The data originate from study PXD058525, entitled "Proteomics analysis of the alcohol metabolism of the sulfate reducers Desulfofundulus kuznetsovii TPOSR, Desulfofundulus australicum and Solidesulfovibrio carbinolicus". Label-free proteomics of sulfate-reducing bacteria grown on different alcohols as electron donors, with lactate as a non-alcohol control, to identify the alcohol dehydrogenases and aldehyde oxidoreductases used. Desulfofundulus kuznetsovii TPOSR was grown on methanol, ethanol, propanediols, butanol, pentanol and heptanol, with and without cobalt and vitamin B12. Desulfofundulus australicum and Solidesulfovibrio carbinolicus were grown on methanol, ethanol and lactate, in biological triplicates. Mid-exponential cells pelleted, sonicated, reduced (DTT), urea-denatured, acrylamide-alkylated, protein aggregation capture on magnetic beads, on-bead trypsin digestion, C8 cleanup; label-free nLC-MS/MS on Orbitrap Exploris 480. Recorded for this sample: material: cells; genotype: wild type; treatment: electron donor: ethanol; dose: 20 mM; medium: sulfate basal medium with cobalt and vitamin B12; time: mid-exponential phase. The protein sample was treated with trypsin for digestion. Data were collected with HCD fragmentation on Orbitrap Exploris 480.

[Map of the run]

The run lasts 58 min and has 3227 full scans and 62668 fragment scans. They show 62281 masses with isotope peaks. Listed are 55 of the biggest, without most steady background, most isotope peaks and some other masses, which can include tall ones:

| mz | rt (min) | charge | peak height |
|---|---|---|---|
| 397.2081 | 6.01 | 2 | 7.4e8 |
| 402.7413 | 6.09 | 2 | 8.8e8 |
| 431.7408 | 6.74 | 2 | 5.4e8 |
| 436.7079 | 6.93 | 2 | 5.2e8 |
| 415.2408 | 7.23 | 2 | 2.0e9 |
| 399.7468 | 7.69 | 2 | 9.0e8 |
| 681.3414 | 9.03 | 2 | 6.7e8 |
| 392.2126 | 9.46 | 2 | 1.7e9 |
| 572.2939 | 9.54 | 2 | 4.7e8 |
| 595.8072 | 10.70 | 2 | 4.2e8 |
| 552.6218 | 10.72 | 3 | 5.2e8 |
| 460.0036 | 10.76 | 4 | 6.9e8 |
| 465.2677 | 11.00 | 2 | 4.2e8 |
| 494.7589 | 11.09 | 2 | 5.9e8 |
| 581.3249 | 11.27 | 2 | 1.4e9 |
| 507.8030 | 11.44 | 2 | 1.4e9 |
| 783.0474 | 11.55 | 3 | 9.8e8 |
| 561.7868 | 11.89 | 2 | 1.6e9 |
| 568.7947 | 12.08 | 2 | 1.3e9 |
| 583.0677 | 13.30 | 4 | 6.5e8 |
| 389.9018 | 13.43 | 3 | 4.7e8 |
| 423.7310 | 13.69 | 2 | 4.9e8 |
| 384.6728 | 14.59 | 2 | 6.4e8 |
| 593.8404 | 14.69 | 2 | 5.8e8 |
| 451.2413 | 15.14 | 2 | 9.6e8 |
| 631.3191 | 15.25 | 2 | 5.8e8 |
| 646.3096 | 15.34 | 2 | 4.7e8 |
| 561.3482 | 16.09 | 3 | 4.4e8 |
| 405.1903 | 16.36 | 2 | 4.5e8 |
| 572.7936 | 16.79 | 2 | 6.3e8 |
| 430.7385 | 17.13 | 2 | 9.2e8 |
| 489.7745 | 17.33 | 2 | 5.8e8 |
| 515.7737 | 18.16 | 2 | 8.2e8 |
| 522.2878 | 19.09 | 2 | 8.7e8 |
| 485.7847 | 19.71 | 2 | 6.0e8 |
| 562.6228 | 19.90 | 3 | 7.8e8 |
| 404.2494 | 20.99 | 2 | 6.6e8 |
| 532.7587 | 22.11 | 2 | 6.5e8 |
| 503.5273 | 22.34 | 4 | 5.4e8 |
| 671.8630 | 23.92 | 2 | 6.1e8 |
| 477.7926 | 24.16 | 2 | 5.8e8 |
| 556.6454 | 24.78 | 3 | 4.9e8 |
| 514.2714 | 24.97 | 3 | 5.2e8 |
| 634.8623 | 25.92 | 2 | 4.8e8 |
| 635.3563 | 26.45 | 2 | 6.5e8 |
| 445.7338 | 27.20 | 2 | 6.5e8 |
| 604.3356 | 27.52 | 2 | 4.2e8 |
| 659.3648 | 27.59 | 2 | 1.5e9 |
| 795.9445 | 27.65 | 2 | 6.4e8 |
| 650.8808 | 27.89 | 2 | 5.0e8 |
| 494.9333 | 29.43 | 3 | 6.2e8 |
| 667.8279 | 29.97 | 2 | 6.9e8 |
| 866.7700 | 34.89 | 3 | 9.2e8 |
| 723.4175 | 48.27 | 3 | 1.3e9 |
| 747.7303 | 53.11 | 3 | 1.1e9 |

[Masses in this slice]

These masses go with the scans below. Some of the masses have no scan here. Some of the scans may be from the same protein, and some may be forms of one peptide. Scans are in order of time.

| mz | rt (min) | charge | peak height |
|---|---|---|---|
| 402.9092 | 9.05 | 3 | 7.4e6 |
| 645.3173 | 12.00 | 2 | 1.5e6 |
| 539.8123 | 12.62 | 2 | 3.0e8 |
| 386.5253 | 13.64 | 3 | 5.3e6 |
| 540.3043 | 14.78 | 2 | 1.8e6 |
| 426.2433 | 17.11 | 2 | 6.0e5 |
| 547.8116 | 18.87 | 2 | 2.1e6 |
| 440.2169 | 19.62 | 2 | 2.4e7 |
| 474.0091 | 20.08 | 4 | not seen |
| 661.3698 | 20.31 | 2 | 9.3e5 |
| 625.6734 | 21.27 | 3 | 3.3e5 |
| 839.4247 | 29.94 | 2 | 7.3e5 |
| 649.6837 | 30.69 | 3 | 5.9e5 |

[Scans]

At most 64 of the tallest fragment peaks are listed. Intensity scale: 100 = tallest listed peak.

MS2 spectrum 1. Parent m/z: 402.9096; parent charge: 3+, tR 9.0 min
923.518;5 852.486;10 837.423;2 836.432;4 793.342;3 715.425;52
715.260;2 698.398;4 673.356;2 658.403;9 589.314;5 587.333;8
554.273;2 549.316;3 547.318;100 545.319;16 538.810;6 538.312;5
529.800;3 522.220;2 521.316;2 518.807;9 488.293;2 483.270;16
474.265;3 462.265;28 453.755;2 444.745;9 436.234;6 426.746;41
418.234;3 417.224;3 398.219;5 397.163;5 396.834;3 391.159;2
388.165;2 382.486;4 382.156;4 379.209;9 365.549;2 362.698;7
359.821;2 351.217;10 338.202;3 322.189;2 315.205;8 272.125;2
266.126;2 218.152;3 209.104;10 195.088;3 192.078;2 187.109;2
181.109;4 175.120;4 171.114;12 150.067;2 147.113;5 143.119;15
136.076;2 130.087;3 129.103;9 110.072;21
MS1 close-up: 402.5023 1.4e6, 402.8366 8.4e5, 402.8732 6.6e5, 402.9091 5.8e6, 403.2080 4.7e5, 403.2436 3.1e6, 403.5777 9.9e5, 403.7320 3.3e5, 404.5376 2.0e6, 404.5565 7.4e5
Annotation: [(147.113, "y(1) +K"), (488.293, "y(4) +NAR"), (545.319, "y(5) +G"), (658.403, "y(6) +L"), (715.425, "y(7) +G"), (852.486, "y(8) +H"), (426.746, "y(8)++"), (923.518, "y(9) +A"), (462.265, "y(9)++"), (518.807, "y(10)++ +I"), (547.318, "y(11)++ +G"), (171.114, "b(2) +IG"), (549.316, "b(6)"), (129.103, "y(1)-H2O"), (130.087, "y(1)-NH3"), (698.398, "y(7)-NH3"), (418.234, "y(8)-NH3++"), (453.755, "y(9)-NH3++"), (538.810, "y(11)-NH3++"), (143.119, "a(2)"), (181.109, "int AH-CO"), (195.088, "int HG"), (209.104, "int AH"), (266.126, "int AHG"), (322.189, "int IAH"), (379.209, "int GIAH"), (110.072, "H immonium")]
Candidate peptides:
- IGIAHGLGNARK	almost certain, 99%

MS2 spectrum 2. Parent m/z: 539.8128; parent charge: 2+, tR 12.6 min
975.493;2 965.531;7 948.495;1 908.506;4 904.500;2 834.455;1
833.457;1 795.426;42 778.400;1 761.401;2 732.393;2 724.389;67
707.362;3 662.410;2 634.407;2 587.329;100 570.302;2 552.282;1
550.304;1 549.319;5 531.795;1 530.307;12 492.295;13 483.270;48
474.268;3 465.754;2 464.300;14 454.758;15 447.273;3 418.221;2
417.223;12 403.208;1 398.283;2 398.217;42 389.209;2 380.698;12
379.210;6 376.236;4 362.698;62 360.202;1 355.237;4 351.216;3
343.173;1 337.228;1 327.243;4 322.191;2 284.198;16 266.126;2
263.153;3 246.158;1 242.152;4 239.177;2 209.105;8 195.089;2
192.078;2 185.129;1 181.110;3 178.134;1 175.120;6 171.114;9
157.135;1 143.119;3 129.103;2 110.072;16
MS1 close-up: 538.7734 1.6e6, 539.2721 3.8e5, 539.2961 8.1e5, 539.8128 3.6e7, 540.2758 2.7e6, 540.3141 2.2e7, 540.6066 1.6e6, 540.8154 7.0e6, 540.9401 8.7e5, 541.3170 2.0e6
Against scan 1, the neutral mass is about 128.10 Da lighter. The peaks in common include scan 1's b(2) and b(6). Moved by the same mass: that scan's y(4) to 360.202 (y(3) here), y(5) to 417.223 (y(4) here), y(6) to 530.307 (y(5) here), y(7) to 587.329 (y(6) here), y(8) to 724.389 (y(7) here).
Annotation: [(175.120, "y(1) +R"), (246.158, "y(2) +A"), (360.202, "y(3) +N"), (417.223, "y(4) +G"), (530.307, "y(5) +L"), (587.329, "y(6) +G"), (724.389, "y(7) +H"), (362.698, "y(7)++"), (795.426, "y(8) +A"), (398.217, "y(8)++"), (908.506, "y(9) +I"), (454.758, "y(9)++"), (965.531, "y(10) +G"), (483.270, "y(10)++"), (171.114, "b(2) +IG"), (284.198, "b(3) +I"), (355.237, "b(4) +A"), (492.295, "b(5) +H"), (549.319, "b(6) +G"), (904.500, "b(10)"), (343.173, "y(3)-NH3"), (570.302, "y(6)-NH3"), (707.362, "y(7)-NH3"), (778.400, "y(8)-NH3"), (337.228, "b(4)-H2O"), (143.119, "a(2)"), (327.243, "a(4)"), (464.300, "a(5)"), (157.135, "int IA-CO"), (181.110, "int AH-CO"), (185.129, "int IA"), (195.089, "int HG"), (209.105, "int AH"), (242.152, "int GIA"), (266.126, "int AHG"), (322.191, "int IAH"), (379.210, "int GIAH"), (110.072, "H immonium")]
Candidate peptides:
- IGIAHGLGNAR	almost certain, 99%

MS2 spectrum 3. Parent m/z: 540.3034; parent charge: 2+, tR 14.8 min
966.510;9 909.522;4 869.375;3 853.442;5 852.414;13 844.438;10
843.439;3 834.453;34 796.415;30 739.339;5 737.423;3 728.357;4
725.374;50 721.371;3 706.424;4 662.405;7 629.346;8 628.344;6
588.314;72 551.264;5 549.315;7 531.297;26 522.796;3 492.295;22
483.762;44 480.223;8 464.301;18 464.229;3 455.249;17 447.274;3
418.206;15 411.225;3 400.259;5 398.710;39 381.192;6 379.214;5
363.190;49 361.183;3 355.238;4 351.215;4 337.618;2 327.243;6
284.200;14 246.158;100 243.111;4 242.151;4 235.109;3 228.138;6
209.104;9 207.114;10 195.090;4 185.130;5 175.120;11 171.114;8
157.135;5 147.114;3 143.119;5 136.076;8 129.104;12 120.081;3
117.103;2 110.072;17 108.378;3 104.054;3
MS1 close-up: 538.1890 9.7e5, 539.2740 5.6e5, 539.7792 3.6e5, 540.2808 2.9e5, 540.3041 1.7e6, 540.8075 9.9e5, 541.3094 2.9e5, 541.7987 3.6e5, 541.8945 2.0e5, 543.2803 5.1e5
Relative to scan 2, the neutral mass is about 0.98 Da heavier. The peaks in common include that scan's b(2), b(3), b(4), b(5), b(6), y(1) and y(2). Shifted by that mass: scan 2's y(3) to 361.183, y(4) to 418.206, y(5) to 531.297, y(6) to 588.314, y(7) to 725.374.
Annotation: [(175.120, "y(1) +R"), (246.158, "y(2) +A"), (361.183, "y(3) +N[+0.9840]"), (418.206, "y(4) +G"), (531.297, "y(5) +L"), (588.314, "y(6) +G"), (725.374, "y(7) +H"), (363.190, "y(7)++"), (796.415, "y(8) +A"), (398.710, "y(8)++"), (455.249, "y(9)++ +I"), (966.510, "y(10) +G"), (483.762, "y(10)++"), (171.114, "b(2) +IG"), (284.200, "b(3) +I"), (355.238, "b(4) +A"), (492.295, "b(5) +H"), (549.315, "b(6) +G"), (662.405, "b(7) +L"), (834.453, "b(9) +GN[+0.9840]"), (351.215, "b(8)-H2O++"), (143.119, "a(2)"), (327.243, "a(4)"), (464.301, "a(5)"), (157.135, "int IA-CO"), (185.130, "int IA"), (195.090, "int HG"), (209.104, "int AH"), (228.138, "int GLG"), (242.151, "int GIA"), (379.214, "int GIAH"), (110.072, "H immonium")]
Candidate peptides:
- IGIAHGLGN[+0.9840]AR	almost certain, 99%

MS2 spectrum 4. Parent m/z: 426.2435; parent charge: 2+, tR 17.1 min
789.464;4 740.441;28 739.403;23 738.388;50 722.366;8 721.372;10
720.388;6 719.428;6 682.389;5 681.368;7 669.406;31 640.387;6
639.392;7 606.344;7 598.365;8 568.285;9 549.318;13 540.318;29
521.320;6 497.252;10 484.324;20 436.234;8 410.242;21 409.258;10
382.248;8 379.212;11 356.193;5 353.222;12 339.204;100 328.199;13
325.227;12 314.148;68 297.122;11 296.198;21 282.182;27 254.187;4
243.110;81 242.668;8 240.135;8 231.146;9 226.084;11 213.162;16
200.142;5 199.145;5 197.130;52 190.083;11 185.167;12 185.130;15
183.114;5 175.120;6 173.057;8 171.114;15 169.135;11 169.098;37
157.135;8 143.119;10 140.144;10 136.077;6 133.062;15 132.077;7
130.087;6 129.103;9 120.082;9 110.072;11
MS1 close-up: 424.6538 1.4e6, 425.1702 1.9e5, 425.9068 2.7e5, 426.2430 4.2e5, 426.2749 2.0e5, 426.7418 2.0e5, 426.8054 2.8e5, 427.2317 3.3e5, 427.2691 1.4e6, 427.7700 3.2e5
Against scan 2, this peptide measures about 227.14 Da lighter. Recurring here: scan 2's b(2) and b(6). Moved by the same mass: that scan's y(3) to 133.062 (y(1) here), y(4) to 190.083 (y(2) here), y(7) to 497.252 (y(5) here), y(8) to 568.285 (y(6) here), y(9) to 681.368 (y(7) here).
Annotation: [(133.062, "y(1) +N"), (190.083, "y(2) +G"), (497.252, "y(5) +HGL"), (568.285, "y(6) +A"), (681.368, "y(7) +I"), (738.388, "y(8) +G"), (171.114, "b(2) +IG"), (549.318, "b(6)"), (719.428, "b(8) +LG"), (173.057, "y(2)-NH3"), (721.372, "y(8)-NH3"), (143.119, "a(2)"), (521.320, "a(6)"), (110.072, "H immonium")]
Candidate peptides:
- IGIAHGLGN	almost certain, 99%

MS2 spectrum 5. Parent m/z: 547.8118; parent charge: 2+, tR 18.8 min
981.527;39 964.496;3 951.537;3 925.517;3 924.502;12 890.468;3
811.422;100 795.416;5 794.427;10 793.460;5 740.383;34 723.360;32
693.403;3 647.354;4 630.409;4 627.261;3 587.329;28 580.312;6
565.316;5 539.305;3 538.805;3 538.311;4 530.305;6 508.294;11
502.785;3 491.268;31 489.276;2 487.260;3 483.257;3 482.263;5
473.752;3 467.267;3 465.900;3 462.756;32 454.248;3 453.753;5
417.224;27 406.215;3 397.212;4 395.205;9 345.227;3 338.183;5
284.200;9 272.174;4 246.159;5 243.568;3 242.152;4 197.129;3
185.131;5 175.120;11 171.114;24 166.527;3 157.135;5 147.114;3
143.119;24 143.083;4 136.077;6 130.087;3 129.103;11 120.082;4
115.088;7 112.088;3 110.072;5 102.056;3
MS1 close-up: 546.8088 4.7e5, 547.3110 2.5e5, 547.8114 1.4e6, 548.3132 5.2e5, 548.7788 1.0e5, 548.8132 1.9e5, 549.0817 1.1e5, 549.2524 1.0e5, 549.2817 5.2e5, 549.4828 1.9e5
Against scan 2, the neutral mass is about 16.00 Da heavier. The peaks in common include that scan's b(2), b(3), y(1), y(2), y(4), y(5) and y(6). Shifted by that mass, divided by the ion's charge: scan 2's b(5) to 508.294, b(6) to 565.316, y(7) to 740.383, y(8) to 811.422, y(8)++ to 406.215.
Annotation: [(175.120, "y(1) +R"), (246.159, "y(2) +A"), (417.224, "y(4) +GN"), (530.305, "y(5) +L"), (587.329, "y(6) +G"), (740.383, "y(7) +H[+15.9949]"), (811.422, "y(8) +A"), (406.215, "y(8)++"), (924.502, "y(9) +I"), (462.756, "y(9)++"), (981.527, "y(10) +G"), (491.268, "y(10)++"), (171.114, "b(2) +IG"), (284.200, "b(3) +I"), (508.294, "b(5) +AH[+15.9949]"), (565.316, "b(6) +G"), (723.360, "y(7)-NH3"), (454.248, "y(9)-NH3++"), (964.496, "y(10)-NH3"), (143.119, "a(2)"), (538.805, "parent-H2O++"), (157.135, "int IA-CO"), (185.131, "int IA"), (242.152, "int GIA"), (338.183, "int IAH[+15.9949]"), (395.205, "int GIAH[+15.9949]"), (110.072, "H immonium"), (112.088, "R-NH3 immonium"), (539.305, "parent-H2O++ isotope")]
Candidate peptides:
- IGIAH[+15.9949]GLGNAR	highly likely, 90%

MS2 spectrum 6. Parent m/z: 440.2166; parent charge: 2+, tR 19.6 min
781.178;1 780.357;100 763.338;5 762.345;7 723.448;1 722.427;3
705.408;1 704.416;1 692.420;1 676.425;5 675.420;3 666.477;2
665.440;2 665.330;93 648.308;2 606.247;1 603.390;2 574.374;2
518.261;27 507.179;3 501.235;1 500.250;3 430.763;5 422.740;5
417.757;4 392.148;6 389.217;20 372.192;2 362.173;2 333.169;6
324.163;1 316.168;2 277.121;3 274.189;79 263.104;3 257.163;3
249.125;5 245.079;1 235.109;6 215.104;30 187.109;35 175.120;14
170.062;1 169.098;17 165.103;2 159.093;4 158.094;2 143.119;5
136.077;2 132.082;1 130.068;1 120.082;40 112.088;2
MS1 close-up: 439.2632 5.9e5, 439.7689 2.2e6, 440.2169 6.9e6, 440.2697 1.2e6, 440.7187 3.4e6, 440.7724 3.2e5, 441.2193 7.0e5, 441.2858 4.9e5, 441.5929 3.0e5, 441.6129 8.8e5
Annotation: [(175.120, "y(1) +R"), (274.189, "y(2) +V"), (389.217, "y(3) +D"), (518.261, "y(4) +E"), (665.330, "y(5) +F"), (333.169, "y(5)++"), (780.357, "y(6) +D"), (215.104, "b(2) +VD"), (362.173, "b(3) +F"), (606.247, "b(5) +ED"), (158.094, "y(1)-NH3"), (257.163, "y(2)-NH3"), (372.192, "y(3)-NH3"), (500.250, "y(4)-H2O"), (501.235, "y(4)-NH3"), (648.308, "y(5)-NH3"), (324.163, "y(5)-H2O++"), (762.345, "y(6)-H2O"), (763.338, "y(6)-NH3"), (187.109, "a(2)"), (235.109, "int DF-CO"), (245.079, "int ED"), (249.125, "int FE-CO"), (263.104, "int DF"), (277.121, "int FE"), (392.148, "int DFE"), (507.179, "int DFED"), (112.088, "R-NH3 immonium"), (120.082, "F immonium")]
Candidate peptides:
- VDFEDVR	almost certain, 99%

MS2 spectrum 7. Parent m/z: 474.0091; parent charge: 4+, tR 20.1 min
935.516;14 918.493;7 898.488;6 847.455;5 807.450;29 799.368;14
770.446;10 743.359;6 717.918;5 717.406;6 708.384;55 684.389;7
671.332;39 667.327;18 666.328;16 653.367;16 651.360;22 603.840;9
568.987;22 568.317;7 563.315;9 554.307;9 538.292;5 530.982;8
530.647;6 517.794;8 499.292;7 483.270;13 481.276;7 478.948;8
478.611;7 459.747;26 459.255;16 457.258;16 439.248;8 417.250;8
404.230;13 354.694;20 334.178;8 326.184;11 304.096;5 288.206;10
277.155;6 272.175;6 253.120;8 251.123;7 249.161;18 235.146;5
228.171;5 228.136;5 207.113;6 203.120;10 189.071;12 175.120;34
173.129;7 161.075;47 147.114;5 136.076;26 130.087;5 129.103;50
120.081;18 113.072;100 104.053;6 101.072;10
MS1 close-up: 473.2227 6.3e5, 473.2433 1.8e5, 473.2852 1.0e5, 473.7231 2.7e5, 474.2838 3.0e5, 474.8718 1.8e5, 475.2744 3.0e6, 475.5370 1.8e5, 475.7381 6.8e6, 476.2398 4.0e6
Annotation: [(175.120, "y(1) +R"), (288.206, "y(2) +L"), (417.250, "y(3) +E"), (554.307, "y(4) +H"), (651.360, "y(5) +P"), (326.184, "y(5)++"), (708.384, "y(6) +G"), (354.694, "y(6)++"), (807.450, "y(7) +V"), (404.230, "y(7)++"), (935.516, "y(8) +Q"), (517.794, "y(9)++ +V"), (568.317, "y(10)++ +T"), (603.840, "y(11)++ +A"), (653.367, "y(12)++ +V"), (717.406, "y(13)++ +K"), (478.611, "y(13)+++"), (530.647, "y(15)+++ +GV"), (568.987, "y(16)+++ +D"), (918.493, "y(17)++ +M"), (189.071, "b(2) +GM"), (304.096, "b(3) +D"), (459.255, "y(8)-H2O++"), (459.747, "y(8)-NH3++"), (161.075, "a(2)"), (228.136, "int VQ"), (228.171, "int VK"), (101.072, "Q immonium"), (104.053, "M immonium"), (478.948, "y(13)+++ isotope"), (530.982, "y(15)+++ isotope")]
Candidate peptides:
- GMDGVKVATVQVGPHELR	almost certain, 99%

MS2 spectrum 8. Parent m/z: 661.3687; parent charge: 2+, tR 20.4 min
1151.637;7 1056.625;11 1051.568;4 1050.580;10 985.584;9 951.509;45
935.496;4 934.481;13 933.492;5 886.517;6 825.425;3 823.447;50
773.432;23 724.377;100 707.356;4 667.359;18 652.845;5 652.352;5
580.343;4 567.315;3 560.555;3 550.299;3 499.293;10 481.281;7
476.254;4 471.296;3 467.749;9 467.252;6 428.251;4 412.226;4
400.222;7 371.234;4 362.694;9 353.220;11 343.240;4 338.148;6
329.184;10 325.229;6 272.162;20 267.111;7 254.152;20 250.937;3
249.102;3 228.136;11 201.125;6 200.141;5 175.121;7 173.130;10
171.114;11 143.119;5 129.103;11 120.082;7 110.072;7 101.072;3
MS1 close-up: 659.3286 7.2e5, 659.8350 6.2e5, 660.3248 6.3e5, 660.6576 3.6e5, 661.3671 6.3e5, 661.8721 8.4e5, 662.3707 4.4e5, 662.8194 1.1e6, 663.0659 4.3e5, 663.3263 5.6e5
Annotation: [(175.121, "y(1) +R"), (667.359, "y(5)"), (724.377, "y(6) +G"), (362.694, "y(6)++"), (823.447, "y(7) +V"), (412.226, "y(7)++"), (951.509, "y(8) +Q"), (476.254, "y(8)++"), (1050.580, "y(9) +V"), (1151.637, "y(10) +T"), (171.114, "b(2) +VA"), (272.162, "b(3) +T"), (371.234, "b(4) +V"), (499.293, "b(5) +Q"), (400.222, "y(3)-NH3"), (707.356, "y(6)-NH3"), (933.492, "y(8)-H2O"), (934.481, "y(8)-NH3"), (467.252, "y(8)-H2O++"), (467.749, "y(8)-NH3++"), (567.315, "y(10)-H2O++"), (254.152, "b(3)-H2O"), (353.220, "b(4)-H2O"), (481.281, "b(5)-H2O"), (580.343, "b(6)-H2O"), (143.119, "a(2)"), (343.240, "a(4)"), (471.296, "a(5)"), (173.130, "int TV-CO"), (200.141, "int VQ-CO"), (201.125, "int TV"), (228.136, "int VQ"), (329.184, "int TVQ"), (101.072, "Q immonium"), (110.072, "H immonium")]
Candidate peptides:
- VATVQVGPH[+15.9949]ELR	about even, 55%
- VATVQVGP[+15.9949]HELR	less likely, 20%
These differ only in where the modification sits.

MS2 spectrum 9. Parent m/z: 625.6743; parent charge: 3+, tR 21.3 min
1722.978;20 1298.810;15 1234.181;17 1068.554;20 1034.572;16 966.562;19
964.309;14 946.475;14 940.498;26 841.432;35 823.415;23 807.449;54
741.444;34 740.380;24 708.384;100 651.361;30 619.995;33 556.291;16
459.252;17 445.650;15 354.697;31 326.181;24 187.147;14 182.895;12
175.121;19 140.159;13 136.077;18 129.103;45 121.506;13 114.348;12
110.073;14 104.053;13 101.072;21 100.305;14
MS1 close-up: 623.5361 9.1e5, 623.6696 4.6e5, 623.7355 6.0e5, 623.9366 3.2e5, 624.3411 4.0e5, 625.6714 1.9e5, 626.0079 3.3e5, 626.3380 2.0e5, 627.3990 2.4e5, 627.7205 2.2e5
Annotation: [(175.121, "y(1) +R"), (651.361, "y(5)"), (326.181, "y(5)++"), (708.384, "y(6) +G"), (354.697, "y(6)++"), (807.449, "y(7) +V"), (1034.572, "y(9) +VQ"), (740.380, "b(8)"), (841.432, "b(9) +T"), (940.498, "b(10) +V"), (1068.554, "b(11) +Q"), (459.252, "y(8)-H2O++"), (823.415, "b(9)-H2O"), (619.995, "parent-NH3+++"), (101.072, "Q immonium"), (104.053, "M immonium"), (110.073, "H immonium")]
Candidate peptides:
- GMD[-18.0106]GVKVATVQVGPHELR	less likely, 30%
- GMDGVKVAT[-18.0106]VQVGPHELR	less likely, 5%
These differ only in where the modification sits.

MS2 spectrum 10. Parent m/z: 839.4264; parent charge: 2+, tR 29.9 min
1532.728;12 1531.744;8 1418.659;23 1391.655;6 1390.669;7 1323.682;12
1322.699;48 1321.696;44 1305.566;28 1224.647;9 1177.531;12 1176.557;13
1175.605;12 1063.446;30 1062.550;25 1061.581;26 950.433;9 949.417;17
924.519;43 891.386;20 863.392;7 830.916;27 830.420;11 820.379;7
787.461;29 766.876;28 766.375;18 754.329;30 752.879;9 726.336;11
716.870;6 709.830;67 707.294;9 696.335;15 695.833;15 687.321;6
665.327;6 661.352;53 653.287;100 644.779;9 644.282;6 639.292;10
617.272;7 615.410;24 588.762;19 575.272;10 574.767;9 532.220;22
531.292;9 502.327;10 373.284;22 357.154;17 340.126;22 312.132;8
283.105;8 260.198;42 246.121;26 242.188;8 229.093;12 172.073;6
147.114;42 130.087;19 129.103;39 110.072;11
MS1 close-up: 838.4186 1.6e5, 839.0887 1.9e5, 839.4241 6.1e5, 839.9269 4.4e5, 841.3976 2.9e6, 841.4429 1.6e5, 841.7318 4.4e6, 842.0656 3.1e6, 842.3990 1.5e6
Annotation: [(147.114, "y(1) +K"), (260.198, "y(2) +L"), (373.284, "y(3) +L"), (502.327, "y(4) +E"), (615.410, "y(5) +I"), (787.461, "y(7) +GD"), (924.519, "y(8) +H"), (1061.581, "y(9) +H"), (531.292, "y(9)++"), (1224.647, "y(10) +Y"), (1321.696, "y(11) +P"), (661.352, "y(11)++"), (172.073, "b(3) +GGG"), (229.093, "b(4) +G"), (357.154, "b(5) +Q"), (617.272, "b(7) +PY"), (754.329, "b(8) +H"), (891.386, "b(9) +H"), (1063.446, "b(11) +GD"), (532.220, "b(11)++"), (588.762, "b(12)++ +I"), (1305.566, "b(13) +E"), (653.287, "b(13)++"), (1418.659, "b(14) +L"), (709.830, "b(14)++"), (1531.744, "b(15) +L"), (766.375, "b(15)++"), (129.103, "y(1)-H2O"), (130.087, "y(1)-NH3"), (242.188, "y(2)-H2O"), (716.870, "y(12)-NH3++"), (340.126, "b(5)-NH3"), (644.282, "b(13)-H2O++"), (644.779, "b(13)-NH3++"), (726.336, "a(8)"), (863.392, "a(9)"), (830.420, "parent-H2O++"), (830.916, "parent-NH3++"), (707.294, "int PYHHGD"), (110.072, "H immonium"), (766.876, "b(15)++ isotope"), (1322.699, "y(11) isotope")]
Candidate peptides:
- GGGGQPYHHGDIELLK	almost certain, 99%

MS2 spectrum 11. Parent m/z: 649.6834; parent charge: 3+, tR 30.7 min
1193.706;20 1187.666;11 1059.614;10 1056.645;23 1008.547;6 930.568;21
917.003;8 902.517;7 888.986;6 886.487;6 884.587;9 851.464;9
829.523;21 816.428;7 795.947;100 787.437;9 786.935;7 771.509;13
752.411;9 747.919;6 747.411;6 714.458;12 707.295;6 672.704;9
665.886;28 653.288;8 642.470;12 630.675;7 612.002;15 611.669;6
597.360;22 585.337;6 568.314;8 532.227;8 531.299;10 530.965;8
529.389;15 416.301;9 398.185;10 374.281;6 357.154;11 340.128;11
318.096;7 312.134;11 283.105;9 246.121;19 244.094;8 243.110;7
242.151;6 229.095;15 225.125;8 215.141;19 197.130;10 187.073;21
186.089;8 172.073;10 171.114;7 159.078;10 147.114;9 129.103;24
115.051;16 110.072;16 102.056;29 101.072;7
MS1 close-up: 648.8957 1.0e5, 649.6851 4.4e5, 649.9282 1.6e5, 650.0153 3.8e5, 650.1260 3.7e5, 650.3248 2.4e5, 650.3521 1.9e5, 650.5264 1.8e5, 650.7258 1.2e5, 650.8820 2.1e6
Relative to scan 10, this peptide measures about 269.19 Da heavier. The peaks in common include that scan's b(3), b(4), b(5), b(11)++ and b(13)++. Shifted by that mass: scan 10's y(1) to 416.301 (y(3) here), y(2) to 529.389 (y(4) here), y(3) to 642.470 (y(5) here), y(4) to 771.509 (y(6) here), y(5) to 884.587 (y(7) here).
Annotation: [(416.301, "y(3) +KLR"), (529.389, "y(4) +L"), (642.470, "y(5) +L"), (771.509, "y(6) +E"), (884.587, "y(7) +I"), (1056.645, "y(9) +GD"), (1193.706, "y(10) +H"), (597.360, "y(10)++"), (665.886, "y(11)++ +H"), (747.411, "y(12)++ +Y"), (795.947, "y(13)++ +P"), (917.003, "y(16)++ +GGQ"), (611.669, "y(16)+++"), (630.675, "y(17)+++ +G"), (115.051, "b(2) +GG"), (172.073, "b(3) +G"), (229.095, "b(4) +G"), (357.154, "b(5) +Q"), (532.227, "b(11)++"), (653.288, "b(13)++ +IE"), (786.935, "y(13)-H2O++"), (787.437, "y(13)-NH3++"), (851.464, "y(14)-NH3++"), (340.128, "b(5)-NH3"), (186.089, "int GQ"), (243.110, "int GGQ"), (398.185, "int PYH"), (707.295, "int PYHHGD"), (101.072, "Q immonium"), (102.056, "E immonium"), (110.072, "H immonium"), (747.919, "y(12)++ isotope")]
Candidate peptides:
- GGGGQPYHHGDIELLKLR	almost certain, 99%

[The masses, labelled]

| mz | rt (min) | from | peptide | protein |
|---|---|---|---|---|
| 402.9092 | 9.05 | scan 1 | IGIAHGLGNARK | NADH:ubiquinone oxidoreductase (A0A4V0YQC9) |
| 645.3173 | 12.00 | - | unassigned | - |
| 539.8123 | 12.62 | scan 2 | IGIAHGLGNAR | NADH:ubiquinone oxidoreductase (A0A4V0YQC9) |
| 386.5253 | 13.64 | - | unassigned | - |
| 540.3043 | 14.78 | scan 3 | IGIAHGLGN[+0.9840]AR | NADH:ubiquinone oxidoreductase (A0A4V0YQC9) |
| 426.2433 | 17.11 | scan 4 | IGIAHGLGN | NADH:ubiquinone oxidoreductase (A0A4V0YQC9) |
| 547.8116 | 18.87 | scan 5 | IGIAH[+15.9949]GLGNAR | NADH:ubiquinone oxidoreductase (A0A4V0YQC9) |
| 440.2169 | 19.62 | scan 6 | VDFEDVR | NADH:ubiquinone oxidoreductase (A0A4V0YQC9) |
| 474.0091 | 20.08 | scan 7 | GMDGVKVATVQVGPHELR | NADH:ubiquinone oxidoreductase (A0A4V0YQC9) |
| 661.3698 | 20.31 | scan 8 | VATVQVGPH[+15.9949]ELR (uncertain) | NADH:ubiquinone oxidoreductase (A0A4V0YQC9), if the peptide is right |
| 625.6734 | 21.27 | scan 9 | GMD[-18.0106]GVKVATVQVGPHELR (only a guess) | NADH:ubiquinone oxidoreductase (A0A4V0YQC9), if the peptide is right |
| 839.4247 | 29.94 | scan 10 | GGGGQPYHHGDIELLK | NADH:ubiquinone oxidoreductase (A0A4V0YQC9) |
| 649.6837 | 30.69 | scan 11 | GGGGQPYHHGDIELLKLR | NADH:ubiquinone oxidoreductase (A0A4V0YQC9) |

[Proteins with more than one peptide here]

- Scans 1, 2, 3, 4, 5, 6, 7, 10 and 11: 7 peptides of NADH:ubiquinone oxidoreductase (C3Y92_00840, A0A4V0YQC9, Solidesulfovibrio carbinolicus). These scans cover residues 455-491 and 516-533 of its 585 residues. Scans 8 and 9 may belong here too.